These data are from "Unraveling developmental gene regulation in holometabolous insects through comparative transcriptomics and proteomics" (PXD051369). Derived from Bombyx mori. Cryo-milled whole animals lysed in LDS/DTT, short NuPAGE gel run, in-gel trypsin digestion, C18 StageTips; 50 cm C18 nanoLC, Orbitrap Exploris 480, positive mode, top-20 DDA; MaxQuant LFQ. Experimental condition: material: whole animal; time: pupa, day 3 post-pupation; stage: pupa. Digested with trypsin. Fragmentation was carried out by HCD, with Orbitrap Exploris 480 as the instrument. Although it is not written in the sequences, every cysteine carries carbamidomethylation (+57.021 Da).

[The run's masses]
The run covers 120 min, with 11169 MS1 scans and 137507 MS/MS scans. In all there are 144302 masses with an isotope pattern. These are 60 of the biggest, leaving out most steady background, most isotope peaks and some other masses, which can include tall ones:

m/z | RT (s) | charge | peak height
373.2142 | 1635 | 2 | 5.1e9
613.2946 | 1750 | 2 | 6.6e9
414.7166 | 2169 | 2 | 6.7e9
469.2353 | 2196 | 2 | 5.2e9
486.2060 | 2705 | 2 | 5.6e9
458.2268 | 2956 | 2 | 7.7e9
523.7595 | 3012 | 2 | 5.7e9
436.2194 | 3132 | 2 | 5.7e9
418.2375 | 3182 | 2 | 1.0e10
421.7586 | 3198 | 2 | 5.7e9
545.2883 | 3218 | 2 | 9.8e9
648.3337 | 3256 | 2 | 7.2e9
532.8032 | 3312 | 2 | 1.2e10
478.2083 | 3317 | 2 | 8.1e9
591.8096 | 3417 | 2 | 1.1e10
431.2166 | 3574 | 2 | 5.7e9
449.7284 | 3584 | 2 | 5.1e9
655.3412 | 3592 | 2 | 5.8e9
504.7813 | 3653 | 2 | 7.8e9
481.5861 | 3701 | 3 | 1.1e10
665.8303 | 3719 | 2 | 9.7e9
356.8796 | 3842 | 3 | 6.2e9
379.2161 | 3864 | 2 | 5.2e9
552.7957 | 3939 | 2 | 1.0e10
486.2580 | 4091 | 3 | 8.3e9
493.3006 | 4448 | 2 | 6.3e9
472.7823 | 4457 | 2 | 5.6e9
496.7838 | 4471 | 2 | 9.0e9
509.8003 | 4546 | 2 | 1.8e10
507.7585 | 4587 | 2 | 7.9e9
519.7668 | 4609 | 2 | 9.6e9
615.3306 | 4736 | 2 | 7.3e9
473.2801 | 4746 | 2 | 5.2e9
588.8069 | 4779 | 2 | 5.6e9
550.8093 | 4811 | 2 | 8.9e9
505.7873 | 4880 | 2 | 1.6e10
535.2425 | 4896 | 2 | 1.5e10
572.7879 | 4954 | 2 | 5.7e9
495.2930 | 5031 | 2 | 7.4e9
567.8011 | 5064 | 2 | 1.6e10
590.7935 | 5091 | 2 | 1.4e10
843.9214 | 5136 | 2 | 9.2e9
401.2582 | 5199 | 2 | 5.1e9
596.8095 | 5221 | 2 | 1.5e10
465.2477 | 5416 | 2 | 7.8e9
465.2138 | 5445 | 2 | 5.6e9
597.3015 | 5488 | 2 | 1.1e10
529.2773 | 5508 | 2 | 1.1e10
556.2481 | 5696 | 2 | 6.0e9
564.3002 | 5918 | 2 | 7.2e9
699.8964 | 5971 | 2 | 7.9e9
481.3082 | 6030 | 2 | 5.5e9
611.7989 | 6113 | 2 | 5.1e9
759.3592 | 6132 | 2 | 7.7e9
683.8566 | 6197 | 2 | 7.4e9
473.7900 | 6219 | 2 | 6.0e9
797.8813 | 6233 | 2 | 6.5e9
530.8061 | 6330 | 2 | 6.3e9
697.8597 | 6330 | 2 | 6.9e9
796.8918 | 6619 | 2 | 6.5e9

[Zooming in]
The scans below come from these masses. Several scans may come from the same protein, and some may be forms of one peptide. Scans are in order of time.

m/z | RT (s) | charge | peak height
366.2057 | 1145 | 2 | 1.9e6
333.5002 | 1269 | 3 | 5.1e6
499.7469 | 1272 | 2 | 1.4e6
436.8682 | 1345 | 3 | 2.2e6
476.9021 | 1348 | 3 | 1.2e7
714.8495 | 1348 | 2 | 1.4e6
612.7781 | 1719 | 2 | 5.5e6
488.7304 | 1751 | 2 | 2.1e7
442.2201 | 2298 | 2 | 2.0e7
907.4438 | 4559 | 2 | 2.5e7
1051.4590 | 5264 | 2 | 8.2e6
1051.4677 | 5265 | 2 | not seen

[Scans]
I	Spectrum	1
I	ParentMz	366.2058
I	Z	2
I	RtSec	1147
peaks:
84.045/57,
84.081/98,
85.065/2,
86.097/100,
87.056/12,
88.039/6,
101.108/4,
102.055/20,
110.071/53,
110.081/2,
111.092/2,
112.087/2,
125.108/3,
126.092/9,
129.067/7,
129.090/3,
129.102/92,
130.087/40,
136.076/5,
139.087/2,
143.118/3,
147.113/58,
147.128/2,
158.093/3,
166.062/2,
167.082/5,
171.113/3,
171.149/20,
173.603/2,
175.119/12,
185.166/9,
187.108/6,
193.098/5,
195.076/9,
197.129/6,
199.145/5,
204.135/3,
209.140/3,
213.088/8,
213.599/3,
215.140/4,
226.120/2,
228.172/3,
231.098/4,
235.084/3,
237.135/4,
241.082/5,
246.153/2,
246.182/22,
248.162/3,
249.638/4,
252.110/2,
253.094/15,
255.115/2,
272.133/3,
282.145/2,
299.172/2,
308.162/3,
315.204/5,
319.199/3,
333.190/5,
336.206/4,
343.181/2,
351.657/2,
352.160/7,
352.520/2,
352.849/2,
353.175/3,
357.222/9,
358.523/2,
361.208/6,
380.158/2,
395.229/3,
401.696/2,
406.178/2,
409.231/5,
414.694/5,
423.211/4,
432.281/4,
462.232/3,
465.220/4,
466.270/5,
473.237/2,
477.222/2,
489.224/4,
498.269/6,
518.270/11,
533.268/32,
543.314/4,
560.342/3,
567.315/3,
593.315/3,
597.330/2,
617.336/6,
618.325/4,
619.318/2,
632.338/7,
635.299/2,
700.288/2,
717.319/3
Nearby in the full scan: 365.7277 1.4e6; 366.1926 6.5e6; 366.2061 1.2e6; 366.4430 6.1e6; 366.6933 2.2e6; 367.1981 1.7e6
Matched peaks: 84.045 = immonium E-H2O, 102.055 = immonium E, 112.087 = immonium R-NH3, 158.093 = y1-NH3, 171.149 = a2, 175.119 = y1, 199.145 = b2, 246.153 = y2, 308.162 = y6-NH3++, 333.190 = y3, 462.232 = y4, 533.268 = y5, 632.338 = y6
Interpretation: VVAESAR, probability 90%
From: Dumpy (692894, A0A8R2QU45)

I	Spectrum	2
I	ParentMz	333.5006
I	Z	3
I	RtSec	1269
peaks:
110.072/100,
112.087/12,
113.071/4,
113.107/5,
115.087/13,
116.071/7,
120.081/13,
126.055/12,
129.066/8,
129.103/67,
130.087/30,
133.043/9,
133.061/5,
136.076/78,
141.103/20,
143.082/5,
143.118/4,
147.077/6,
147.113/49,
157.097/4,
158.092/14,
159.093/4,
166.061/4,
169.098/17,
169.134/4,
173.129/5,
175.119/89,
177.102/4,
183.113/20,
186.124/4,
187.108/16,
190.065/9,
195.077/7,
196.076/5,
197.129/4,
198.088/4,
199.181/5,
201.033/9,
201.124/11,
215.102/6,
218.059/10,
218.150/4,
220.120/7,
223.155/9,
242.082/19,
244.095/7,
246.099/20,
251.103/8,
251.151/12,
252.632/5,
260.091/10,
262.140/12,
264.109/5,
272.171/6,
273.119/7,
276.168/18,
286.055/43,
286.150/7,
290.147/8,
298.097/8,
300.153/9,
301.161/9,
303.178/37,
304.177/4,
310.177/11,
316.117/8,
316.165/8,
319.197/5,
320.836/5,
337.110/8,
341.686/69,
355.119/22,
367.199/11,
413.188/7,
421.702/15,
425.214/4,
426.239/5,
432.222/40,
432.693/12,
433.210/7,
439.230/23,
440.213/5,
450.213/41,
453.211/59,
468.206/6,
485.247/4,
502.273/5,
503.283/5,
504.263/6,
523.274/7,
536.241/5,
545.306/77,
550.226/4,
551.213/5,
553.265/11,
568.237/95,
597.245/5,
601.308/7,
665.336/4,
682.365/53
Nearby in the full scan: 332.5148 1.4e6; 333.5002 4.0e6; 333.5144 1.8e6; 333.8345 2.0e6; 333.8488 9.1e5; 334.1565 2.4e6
Matched peaks: 110.072 = immonium H, 112.087 = immonium R-NH3, 129.103 = a2, 133.043 = immonium C(cam), 157.097 = b2, 158.092 = y1-NH3, 175.119 = y1, 286.150 = y2-NH3, 303.178 = y2, 341.686 = y5++, 355.119 = int GCH, 413.188 = y6-NH3++, 421.702 = y6++, 432.222 = y3, 450.213 = y7++, 468.206 = int GCHL, 545.306 = y4, 665.336 = y5-NH3, 682.365 = y5
Interpretation: VGCHLEQR, probability 99%
From: Dumpy (692894, A0A8R2QU45)

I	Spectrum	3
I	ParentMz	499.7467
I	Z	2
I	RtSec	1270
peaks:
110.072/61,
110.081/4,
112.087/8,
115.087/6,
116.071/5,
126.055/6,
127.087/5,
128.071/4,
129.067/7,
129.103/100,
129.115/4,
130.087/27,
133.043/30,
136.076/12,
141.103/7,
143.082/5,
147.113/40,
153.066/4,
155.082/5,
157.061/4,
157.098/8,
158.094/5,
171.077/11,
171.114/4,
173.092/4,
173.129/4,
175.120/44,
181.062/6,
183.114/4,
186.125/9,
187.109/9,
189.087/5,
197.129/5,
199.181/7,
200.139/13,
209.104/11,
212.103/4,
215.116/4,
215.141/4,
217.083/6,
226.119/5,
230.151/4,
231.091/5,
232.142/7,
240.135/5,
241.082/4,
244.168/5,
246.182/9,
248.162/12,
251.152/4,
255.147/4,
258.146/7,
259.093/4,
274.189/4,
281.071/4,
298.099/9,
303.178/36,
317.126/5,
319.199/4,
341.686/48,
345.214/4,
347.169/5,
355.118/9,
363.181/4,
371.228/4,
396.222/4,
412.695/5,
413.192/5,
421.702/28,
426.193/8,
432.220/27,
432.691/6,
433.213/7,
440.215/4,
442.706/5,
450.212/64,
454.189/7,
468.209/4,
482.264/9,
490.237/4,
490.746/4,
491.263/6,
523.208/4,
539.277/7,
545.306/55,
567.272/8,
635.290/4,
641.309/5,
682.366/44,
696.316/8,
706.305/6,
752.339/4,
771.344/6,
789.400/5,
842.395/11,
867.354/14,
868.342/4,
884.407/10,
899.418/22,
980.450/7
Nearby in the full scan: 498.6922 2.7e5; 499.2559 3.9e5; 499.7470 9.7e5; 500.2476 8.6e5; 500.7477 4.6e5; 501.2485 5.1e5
The same neutral mass as scan 2, in a different charge state and at about the same time. Recurring here: that scan's y1, y2, y3, y4, y5, y5++, y6++ and y7++.
Matched peaks: 110.072 = immonium H, 112.087 = immonium R-NH3, 129.103 = a2, 129.115 = immonium R, 133.043 = immonium C(cam), 157.098 = b2, 158.094 = y1-NH3, 175.120 = y1, 251.152 = int HL, 298.099 = int CH, 303.178 = y2, 317.126 = b3, 341.686 = y5++, 355.118 = int GCH, 412.695 = b7++, 413.192 = y6-NH3++, 421.702 = y6++, 426.193 = a4, 432.220 = y3, 450.212 = y7++, 454.189 = b4, 490.746 = parent-H2O++, 539.277 = a5, 545.306 = y4, 567.272 = b5, 682.366 = y5, 696.316 = b6, 842.395 = y6, 899.418 = y7
Interpretation: VGCHLEQR, probability 99%
From: Dumpy (692894, A0A8R2QU45)

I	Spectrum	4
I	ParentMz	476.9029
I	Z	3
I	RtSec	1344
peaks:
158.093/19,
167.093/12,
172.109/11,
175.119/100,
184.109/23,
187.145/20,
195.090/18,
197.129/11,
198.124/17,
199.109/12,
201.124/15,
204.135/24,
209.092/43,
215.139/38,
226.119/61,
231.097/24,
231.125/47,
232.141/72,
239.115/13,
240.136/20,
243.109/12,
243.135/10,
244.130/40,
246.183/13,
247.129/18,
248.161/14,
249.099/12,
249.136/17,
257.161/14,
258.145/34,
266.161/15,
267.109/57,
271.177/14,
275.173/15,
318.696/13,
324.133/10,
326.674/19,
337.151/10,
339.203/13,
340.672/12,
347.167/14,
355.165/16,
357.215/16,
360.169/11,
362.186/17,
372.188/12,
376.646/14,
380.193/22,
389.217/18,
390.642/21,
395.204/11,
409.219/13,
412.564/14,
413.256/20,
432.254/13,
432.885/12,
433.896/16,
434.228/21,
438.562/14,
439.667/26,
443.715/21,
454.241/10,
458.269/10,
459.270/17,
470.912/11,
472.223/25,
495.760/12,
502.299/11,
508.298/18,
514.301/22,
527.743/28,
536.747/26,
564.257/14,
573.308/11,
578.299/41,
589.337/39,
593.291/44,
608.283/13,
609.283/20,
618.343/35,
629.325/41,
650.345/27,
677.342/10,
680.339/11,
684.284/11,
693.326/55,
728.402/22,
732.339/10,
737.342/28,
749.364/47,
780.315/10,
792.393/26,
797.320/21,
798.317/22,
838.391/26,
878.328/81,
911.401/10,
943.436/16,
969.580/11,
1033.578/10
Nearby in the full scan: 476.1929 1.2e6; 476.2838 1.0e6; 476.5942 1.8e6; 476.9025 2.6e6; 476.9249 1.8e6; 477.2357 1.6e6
Matched peaks: 226.119 = b2-H2O, 244.130 = b2, 257.161 = y2-H2O, 258.145 = y2-NH3, 275.173 = y2, 324.133 = int EGH, 339.203 = b3-H2O, 340.672 = b6++, 357.215 = b3, 372.188 = y3-NH3, 389.217 = y3, 438.562 = y11+++, 443.715 = y7++, 472.223 = y8++, 502.299 = y4, 527.743 = y9-H2O++, 536.747 = y9++, 589.337 = y5, 593.291 = y10++, 680.339 = b6, 732.339 = y6-NH3, 749.364 = y6, 943.436 = y8
Interpretation: DKIEGHCSLNQK, probability 99%
From: Dumpy (692894, A0A8R2QU45)
Looks chimeric with: KHEIKVDGQM(ox)VK, charge 3, m/z 476.59; its peaks: 246.183 = y2, 266.161 = b2, 395.204 = b3, 578.299 = y5, 693.326 = y6, 792.393 = y7, 1033.578 = y9

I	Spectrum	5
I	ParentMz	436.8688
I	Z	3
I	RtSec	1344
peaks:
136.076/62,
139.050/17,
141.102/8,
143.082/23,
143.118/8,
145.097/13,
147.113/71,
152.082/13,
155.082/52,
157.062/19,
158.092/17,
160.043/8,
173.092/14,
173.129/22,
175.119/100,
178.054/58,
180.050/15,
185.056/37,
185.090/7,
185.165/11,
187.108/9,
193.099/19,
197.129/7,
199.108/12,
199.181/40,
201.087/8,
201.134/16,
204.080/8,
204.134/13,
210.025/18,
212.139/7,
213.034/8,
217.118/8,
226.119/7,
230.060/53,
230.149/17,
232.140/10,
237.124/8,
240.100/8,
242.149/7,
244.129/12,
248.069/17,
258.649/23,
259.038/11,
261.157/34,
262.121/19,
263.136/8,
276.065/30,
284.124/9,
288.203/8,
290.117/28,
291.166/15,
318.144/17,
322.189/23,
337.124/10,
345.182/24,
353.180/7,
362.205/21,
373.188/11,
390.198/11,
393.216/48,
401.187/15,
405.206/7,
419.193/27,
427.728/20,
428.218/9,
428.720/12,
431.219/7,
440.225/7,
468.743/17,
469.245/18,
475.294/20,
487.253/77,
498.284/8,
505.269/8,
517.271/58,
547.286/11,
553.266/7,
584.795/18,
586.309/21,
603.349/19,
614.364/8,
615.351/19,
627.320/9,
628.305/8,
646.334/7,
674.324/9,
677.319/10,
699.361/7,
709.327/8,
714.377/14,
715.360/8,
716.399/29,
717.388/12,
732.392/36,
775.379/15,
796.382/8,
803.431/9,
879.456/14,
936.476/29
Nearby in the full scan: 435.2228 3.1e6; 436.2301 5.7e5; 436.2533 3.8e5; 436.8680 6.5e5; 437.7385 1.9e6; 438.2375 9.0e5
Matched peaks: 136.076 = immonium Y, 147.113 = y1, 187.108 = y2-NH3, 204.134 = y2, 244.129 = y5++, 248.069 = a2, 261.157 = y3, 276.065 = b2, 284.124 = int PEG, 318.144 = int PGY, 345.182 = y10+++, 390.198 = y4, 393.216 = int YTK, 419.193 = int PGYT, 431.219 = y8-H2O++, 440.225 = y8++, 468.743 = y9++, 469.245 = y5-H2O, 487.253 = y5, 517.271 = y10++, 547.286 = int PGYTK, 615.351 = y6, 699.361 = y7-NH3, 716.399 = y7, 879.456 = y8, 936.476 = y9
Interpretation: CDPGYTKPEGGK, probability 99%
From: Dumpy (692894, A0A8R2QU45)

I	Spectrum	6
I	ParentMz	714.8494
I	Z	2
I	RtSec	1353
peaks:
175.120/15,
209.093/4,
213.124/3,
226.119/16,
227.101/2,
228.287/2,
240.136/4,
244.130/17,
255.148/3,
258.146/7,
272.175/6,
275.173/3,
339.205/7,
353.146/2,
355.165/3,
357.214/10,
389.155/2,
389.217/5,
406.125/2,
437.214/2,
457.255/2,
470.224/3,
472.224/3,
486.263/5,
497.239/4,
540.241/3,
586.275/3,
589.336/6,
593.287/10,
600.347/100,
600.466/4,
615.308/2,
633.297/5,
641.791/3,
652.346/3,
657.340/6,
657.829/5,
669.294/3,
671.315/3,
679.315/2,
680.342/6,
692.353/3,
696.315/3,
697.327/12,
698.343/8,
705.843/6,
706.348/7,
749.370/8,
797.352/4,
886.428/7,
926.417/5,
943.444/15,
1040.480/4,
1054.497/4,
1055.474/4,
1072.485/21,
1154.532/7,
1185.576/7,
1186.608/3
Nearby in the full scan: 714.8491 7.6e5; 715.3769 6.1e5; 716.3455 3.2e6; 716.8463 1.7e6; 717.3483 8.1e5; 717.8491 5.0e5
Same neutral mass as scan 4, at another charge and at about the same time. The peaks in common include scan 4's b6, y2, y3, y5, y6, y8, y8++ and y10++.
Matched peaks: 226.119 = b2-H2O, 227.101 = b2-NH3, 244.130 = b2, 258.146 = y2-NH3, 275.173 = y2, 339.205 = b3-H2O, 357.214 = b3, 389.217 = y3, 437.214 = int IEGH, 472.224 = y8++, 486.263 = b4, 589.336 = y5, 593.287 = y10++, 633.297 = b11-NH3++, 641.791 = b11++, 652.346 = a6, 657.340 = y11++, 680.342 = b6, 705.843 = parent-H2O++, 706.348 = parent-NH3++, 749.370 = y6, 886.428 = y7, 926.417 = y8-NH3, 943.444 = y8, 1040.480 = b9, 1054.497 = y9-H2O, 1055.474 = y9-NH3, 1072.485 = y9, 1154.532 = b10, 1185.576 = y10
Interpretation: DKIEGHCSLNQK, probability 99%
From: Dumpy (692894, A0A8R2QU45)

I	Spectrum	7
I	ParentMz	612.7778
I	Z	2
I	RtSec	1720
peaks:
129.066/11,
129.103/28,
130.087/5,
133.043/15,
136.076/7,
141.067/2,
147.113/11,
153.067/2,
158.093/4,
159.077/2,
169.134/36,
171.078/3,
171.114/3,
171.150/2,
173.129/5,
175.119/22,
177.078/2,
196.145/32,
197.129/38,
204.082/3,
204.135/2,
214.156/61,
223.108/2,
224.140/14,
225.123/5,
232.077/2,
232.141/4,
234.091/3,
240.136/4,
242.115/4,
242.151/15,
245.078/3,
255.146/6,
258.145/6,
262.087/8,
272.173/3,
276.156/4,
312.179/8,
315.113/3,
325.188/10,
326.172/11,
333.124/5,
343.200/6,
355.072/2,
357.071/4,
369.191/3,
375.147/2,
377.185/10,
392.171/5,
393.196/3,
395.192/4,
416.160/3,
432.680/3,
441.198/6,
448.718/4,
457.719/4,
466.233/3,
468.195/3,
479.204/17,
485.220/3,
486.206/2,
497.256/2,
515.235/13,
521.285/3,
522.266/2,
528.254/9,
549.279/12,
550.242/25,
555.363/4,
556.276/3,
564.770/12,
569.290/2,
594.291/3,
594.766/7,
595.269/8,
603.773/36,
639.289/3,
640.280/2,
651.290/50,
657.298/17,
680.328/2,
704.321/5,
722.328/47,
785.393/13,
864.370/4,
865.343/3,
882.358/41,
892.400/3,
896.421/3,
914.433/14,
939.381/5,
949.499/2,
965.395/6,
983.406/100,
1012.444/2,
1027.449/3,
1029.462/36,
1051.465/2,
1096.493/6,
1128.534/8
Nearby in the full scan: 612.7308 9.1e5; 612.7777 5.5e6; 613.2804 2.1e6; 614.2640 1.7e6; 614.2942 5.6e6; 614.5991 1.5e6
Matched peaks: 133.043 = immonium C(cam), 141.067 = int AS-H2O, 158.093 = y1-NH3, 159.077 = int AS, 175.119 = y1, 204.082 = int CA-CO, 214.156 = a2, 224.140 = b2-H2O, 225.123 = b2-NH3, 232.077 = int CA, 232.141 = y2, 234.091 = int TC-CO, 242.151 = b2, 262.087 = int TC, 315.113 = int TCA-H2O, 325.188 = b3-H2O, 326.172 = b3-NH3, 333.124 = int TCA, 343.200 = b3, 375.147 = y3-NH3, 392.171 = y3, 432.680 = y8-H2O++, 479.204 = y4, 485.220 = b4-H2O, 486.206 = b4-NH3, 550.242 = y5, 603.773 = parent-H2O++, 651.290 = y6, 704.321 = y7-H2O, 722.328 = y7, 882.358 = y8, 965.395 = y9-H2O, 983.406 = y9, 1096.493 = y10
Interpretation: QITCATASCGR, probability 99%
From: Dumpy (692894, A0A8R2QU45)

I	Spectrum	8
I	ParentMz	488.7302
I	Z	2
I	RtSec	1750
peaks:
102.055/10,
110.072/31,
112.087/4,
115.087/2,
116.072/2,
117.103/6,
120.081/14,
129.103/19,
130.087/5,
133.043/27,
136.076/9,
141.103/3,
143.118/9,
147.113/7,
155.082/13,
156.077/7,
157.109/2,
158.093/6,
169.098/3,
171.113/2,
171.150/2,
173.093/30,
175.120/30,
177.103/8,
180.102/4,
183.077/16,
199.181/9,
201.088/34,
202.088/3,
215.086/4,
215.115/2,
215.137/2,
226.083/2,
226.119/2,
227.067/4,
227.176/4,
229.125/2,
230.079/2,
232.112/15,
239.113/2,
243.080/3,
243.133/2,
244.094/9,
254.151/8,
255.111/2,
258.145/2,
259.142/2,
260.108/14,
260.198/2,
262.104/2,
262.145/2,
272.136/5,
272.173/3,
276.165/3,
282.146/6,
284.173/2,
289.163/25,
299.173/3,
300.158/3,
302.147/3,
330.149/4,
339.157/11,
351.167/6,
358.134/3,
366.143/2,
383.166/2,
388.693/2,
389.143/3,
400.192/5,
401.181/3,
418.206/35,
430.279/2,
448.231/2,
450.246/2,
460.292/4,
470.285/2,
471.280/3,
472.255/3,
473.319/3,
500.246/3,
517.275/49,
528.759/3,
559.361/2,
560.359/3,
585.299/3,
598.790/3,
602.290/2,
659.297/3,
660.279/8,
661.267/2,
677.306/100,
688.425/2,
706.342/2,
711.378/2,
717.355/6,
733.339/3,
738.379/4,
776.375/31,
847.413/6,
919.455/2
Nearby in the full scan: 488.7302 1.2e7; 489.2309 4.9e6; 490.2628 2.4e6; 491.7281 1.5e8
Matched peaks: 102.055 = a1, 112.087 = immonium R-NH3, 133.043 = immonium C(cam), 143.118 = int AV-CO, 157.109 = y1-H2O, 158.093 = y1-NH3, 171.113 = int AV, 173.093 = a2, 175.120 = y1, 183.077 = b2-H2O, 201.088 = b2, 226.083 = int EN-H2O, 232.112 = int VC-CO, 244.094 = int EN, 259.142 = y4++, 260.108 = int VC, 272.136 = y2-NH3, 282.146 = b3-H2O, 289.163 = y2, 300.158 = b3, 330.149 = y5-H2O++, 339.157 = y5++, 388.693 = y6++, 400.192 = y3-H2O, 401.181 = y3-NH3, 418.206 = y3, 500.246 = y4-NH3, 517.275 = y4, 659.297 = y5-H2O, 660.279 = y5-NH3, 677.306 = y5, 776.375 = y6, 847.413 = y7
Interpretation: EAVCVENR, probability 99%
From: Dumpy (692894, A0A8R2QU45)

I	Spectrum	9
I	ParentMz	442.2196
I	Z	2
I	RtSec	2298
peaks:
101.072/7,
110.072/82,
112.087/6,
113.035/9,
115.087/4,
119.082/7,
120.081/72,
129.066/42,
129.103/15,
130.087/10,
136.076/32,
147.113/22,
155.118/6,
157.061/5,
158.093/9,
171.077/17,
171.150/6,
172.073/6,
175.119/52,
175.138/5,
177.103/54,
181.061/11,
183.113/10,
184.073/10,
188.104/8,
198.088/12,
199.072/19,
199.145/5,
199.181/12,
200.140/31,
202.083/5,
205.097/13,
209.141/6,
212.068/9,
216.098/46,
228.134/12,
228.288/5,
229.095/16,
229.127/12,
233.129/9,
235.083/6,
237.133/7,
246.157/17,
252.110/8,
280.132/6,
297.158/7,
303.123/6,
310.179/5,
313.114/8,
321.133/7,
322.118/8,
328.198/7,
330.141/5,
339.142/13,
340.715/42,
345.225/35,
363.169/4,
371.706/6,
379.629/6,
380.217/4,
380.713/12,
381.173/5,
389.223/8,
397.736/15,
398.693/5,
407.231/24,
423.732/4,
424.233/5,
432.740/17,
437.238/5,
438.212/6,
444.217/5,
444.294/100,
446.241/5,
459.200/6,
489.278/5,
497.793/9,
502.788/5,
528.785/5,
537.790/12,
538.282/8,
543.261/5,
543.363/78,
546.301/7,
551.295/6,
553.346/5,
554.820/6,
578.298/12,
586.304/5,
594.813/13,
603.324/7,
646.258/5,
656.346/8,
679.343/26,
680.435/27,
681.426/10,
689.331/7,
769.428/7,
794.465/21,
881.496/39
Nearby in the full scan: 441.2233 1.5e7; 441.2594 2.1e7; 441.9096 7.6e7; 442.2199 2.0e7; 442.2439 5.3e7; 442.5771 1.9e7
Matched peaks: 120.081 = immonium F, 129.103 = y1-H2O, 130.087 = y1-NH3, 136.076 = immonium Y, 147.113 = y1, 177.103 = a2, 205.097 = b2, 310.179 = y2, 363.169 = b4, 389.223 = y3-H2O, 407.231 = y3, 459.200 = b5-H2O, 578.298 = y5, 679.343 = y6
Interpretation: GFTGNPYK, probability 99%
From: Dumpy (692894, A0A8R2QU45)
Looks chimeric with: TNNLSNHVVVAR, charge 3, m/z 441.91; its peaks: 175.119 = y1, 216.098 = b2, 246.157 = y2, 330.141 = b3, 345.225 = y3, 444.294 = y4, 543.363 = y5, 794.465 = y7, 881.496 = y8

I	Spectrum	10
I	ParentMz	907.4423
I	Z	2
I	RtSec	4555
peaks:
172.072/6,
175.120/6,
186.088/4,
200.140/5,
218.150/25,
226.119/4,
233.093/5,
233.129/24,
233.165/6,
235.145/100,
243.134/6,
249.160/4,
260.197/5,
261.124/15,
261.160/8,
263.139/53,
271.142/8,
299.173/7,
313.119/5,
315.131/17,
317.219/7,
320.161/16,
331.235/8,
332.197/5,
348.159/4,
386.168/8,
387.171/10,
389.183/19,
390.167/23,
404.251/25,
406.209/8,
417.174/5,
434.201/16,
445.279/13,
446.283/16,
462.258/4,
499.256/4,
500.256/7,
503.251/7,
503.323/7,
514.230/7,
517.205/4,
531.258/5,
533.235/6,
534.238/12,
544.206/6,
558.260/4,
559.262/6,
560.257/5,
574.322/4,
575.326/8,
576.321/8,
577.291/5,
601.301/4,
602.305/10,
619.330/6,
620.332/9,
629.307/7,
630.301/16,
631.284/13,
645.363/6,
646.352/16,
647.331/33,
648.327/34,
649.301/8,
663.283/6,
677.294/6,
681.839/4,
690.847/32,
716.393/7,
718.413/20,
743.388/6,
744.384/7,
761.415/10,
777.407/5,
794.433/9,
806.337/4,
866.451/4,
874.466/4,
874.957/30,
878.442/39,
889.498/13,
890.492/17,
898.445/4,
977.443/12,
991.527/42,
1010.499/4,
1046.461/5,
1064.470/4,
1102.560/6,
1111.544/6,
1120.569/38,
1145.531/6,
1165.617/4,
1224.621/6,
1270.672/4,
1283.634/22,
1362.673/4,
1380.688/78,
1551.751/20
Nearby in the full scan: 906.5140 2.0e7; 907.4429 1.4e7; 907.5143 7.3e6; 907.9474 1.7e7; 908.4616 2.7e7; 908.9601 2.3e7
Matched peaks: 172.072 = int GN, 200.140 = y2-H2O, 218.150 = y2, 233.129 = int PY-CO, 235.145 = a2, 243.134 = int EL, 261.124 = int PY, 263.139 = b2, 271.142 = int VGN, 317.219 = y3, 320.161 = b3, 390.167 = int PYE, 404.251 = y4, 406.209 = a4, 417.174 = b4-NH3, 434.201 = b4, 503.251 = int PYEL, 503.323 = y5, 514.230 = b5-NH3, 531.258 = b5, 663.283 = int PYELC, 677.294 = b6-NH3, 681.839 = y12-H2O++, 690.847 = y12++, 718.413 = y7, 806.337 = b7-NH3, 878.442 = y8, 898.445 = parent-H2O++, 991.527 = y9, 1102.560 = y10-H2O, 1120.569 = y10, 1283.634 = y11, 1362.673 = y12-H2O, 1380.688 = y12, 1551.751 = y14
Interpretation: YVGNPYELCSQVSVAK, probability 99%
From: Dumpy (692894, A0A8R2QU45)

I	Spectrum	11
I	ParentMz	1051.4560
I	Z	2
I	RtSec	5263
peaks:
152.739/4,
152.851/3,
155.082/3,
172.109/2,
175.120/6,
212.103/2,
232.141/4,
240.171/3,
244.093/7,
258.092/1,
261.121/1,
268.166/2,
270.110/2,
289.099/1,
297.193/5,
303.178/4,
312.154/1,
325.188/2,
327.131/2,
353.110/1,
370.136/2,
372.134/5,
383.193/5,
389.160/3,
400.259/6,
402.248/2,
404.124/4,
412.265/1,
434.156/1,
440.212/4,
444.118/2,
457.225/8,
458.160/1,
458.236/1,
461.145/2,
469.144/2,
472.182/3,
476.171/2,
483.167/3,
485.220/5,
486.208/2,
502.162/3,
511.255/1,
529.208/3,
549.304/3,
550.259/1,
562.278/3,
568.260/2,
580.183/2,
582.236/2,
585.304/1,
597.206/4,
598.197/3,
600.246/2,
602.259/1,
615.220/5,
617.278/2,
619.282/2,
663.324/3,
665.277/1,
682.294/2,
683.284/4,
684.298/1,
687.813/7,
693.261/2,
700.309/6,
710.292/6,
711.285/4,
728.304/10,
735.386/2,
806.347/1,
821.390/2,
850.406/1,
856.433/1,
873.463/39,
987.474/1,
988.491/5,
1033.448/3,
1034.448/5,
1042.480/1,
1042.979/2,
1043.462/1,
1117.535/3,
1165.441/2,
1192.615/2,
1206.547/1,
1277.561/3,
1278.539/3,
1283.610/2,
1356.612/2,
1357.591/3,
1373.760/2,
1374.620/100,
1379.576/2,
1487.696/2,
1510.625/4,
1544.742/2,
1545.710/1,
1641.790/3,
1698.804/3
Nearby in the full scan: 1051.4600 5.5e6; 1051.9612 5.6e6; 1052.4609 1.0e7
Matched peaks: 155.082 = int GP, 175.120 = y1, 212.103 = int GPG, 232.141 = y2, 244.093 = b2, 258.092 = int PC, 268.166 = int PGI, 289.099 = int QC, 303.178 = y3, 325.188 = int GPGI, 372.134 = int CGPG, 402.248 = y4, 404.124 = b3, 444.118 = b4-NH3, 461.145 = b4, 502.162 = int PCED, 550.259 = y10-H2O++, 562.278 = y5, 597.206 = b6-H2O, 598.197 = b6-NH3, 615.220 = b6, 663.324 = y6, 687.813 = y12++, 700.309 = a7, 710.292 = b7-H2O, 711.285 = b7-NH3, 728.304 = b7, 821.390 = y15++, 856.433 = y8-NH3, 873.463 = y8, 988.491 = y9, 1117.535 = y10, 1277.561 = y11, 1356.612 = y12-H2O, 1357.591 = y12-NH3, 1374.620 = y12, 1487.696 = y13, 1641.790 = y15, 1698.804 = y16
Interpretation: DQCGPGIPCEDPLTCVAGR, probability 99%
From: Dumpy (692894, A0A8R2QU45)

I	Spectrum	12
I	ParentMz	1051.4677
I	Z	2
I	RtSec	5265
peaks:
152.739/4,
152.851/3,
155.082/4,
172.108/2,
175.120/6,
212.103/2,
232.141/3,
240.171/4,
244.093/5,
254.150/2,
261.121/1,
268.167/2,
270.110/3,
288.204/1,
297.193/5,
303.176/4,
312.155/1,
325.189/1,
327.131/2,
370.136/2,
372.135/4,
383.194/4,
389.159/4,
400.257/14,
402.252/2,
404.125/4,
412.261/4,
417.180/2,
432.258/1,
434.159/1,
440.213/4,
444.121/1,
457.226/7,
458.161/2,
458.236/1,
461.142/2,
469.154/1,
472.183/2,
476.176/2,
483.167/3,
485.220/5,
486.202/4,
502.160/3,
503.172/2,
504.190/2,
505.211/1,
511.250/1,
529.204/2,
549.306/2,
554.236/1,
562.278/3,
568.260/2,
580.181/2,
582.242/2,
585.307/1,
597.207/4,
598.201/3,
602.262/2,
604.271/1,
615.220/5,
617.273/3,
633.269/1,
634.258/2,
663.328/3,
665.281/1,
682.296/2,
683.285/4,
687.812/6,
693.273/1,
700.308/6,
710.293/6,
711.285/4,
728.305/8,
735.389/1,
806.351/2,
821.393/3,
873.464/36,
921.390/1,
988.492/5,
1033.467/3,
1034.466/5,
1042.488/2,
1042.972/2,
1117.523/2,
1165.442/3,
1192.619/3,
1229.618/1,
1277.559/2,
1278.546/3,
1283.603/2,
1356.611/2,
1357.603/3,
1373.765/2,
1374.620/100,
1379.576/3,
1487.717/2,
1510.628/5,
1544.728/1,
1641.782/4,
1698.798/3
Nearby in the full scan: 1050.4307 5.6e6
The same precursor as scan 11 and at about the same time. Shared peaks include that scan's y10, y11, y12, y12++, y13, y15, y15++ and y16.
Matched peaks: 155.082 = int GP, 175.120 = y1, 212.103 = int GPG, 232.141 = y2, 244.093 = b2, 268.167 = int PGI, 303.176 = y3, 325.189 = int GPGI, 372.135 = int CGPG, 402.252 = y4, 404.125 = b3, 444.121 = b4-NH3, 461.142 = b4, 502.160 = int PCED, 562.278 = y5, 597.207 = b6-H2O, 598.201 = b6-NH3, 615.220 = b6, 663.328 = y6, 687.812 = y12++, 700.308 = a7, 710.293 = b7-H2O, 711.285 = b7-NH3, 728.305 = b7, 821.393 = y15++, 873.464 = y8, 988.492 = y9, 1117.523 = y10, 1277.559 = y11, 1356.611 = y12-H2O, 1357.603 = y12-NH3, 1374.620 = y12, 1487.717 = y13, 1544.728 = y14, 1641.782 = y15, 1698.798 = y16
Interpretation: DQCGPGIPCEDPLTCVAGR, probability 90%
From: Dumpy (692894, A0A8R2QU45)

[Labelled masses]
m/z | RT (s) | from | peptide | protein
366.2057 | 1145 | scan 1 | VVAESAR | Dumpy (A0A8R2QU45)
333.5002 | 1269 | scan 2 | VGCHLEQR | Dumpy (A0A8R2QU45)
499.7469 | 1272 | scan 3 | VGCHLEQR | Dumpy (A0A8R2QU45)
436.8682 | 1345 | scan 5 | CDPGYTKPEGGK | Dumpy (A0A8R2QU45)
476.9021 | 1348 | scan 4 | DKIEGHCSLNQK | Dumpy (A0A8R2QU45)
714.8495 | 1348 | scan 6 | DKIEGHCSLNQK | Dumpy (A0A8R2QU45)
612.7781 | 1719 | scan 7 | QITCATASCGR | Dumpy (A0A8R2QU45)
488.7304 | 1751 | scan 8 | EAVCVENR | Dumpy (A0A8R2QU45)
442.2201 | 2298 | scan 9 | GFTGNPYK | Dumpy (A0A8R2QU45)
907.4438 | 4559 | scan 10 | YVGNPYELCSQVSVAK | Dumpy (A0A8R2QU45)
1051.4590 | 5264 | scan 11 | DQCGPGIPCEDPLTCVAGR | Dumpy (A0A8R2QU45)
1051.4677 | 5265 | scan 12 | DQCGPGIPCEDPLTCVAGR | Dumpy (A0A8R2QU45)

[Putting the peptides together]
- Scans 1, 2, 3, 4, 5, 6, 7, 8, 9, 10, 11 and 12: 9 peptides of Dumpy (692894, A0A8R2QU45). These scans cover residues 927-938, 1107-1118, 1162-1180, 1249-1256, 1263-1273, 1332-1347, 1477-1484, 1530-1536 and 1813-1820 of its 20696 residues.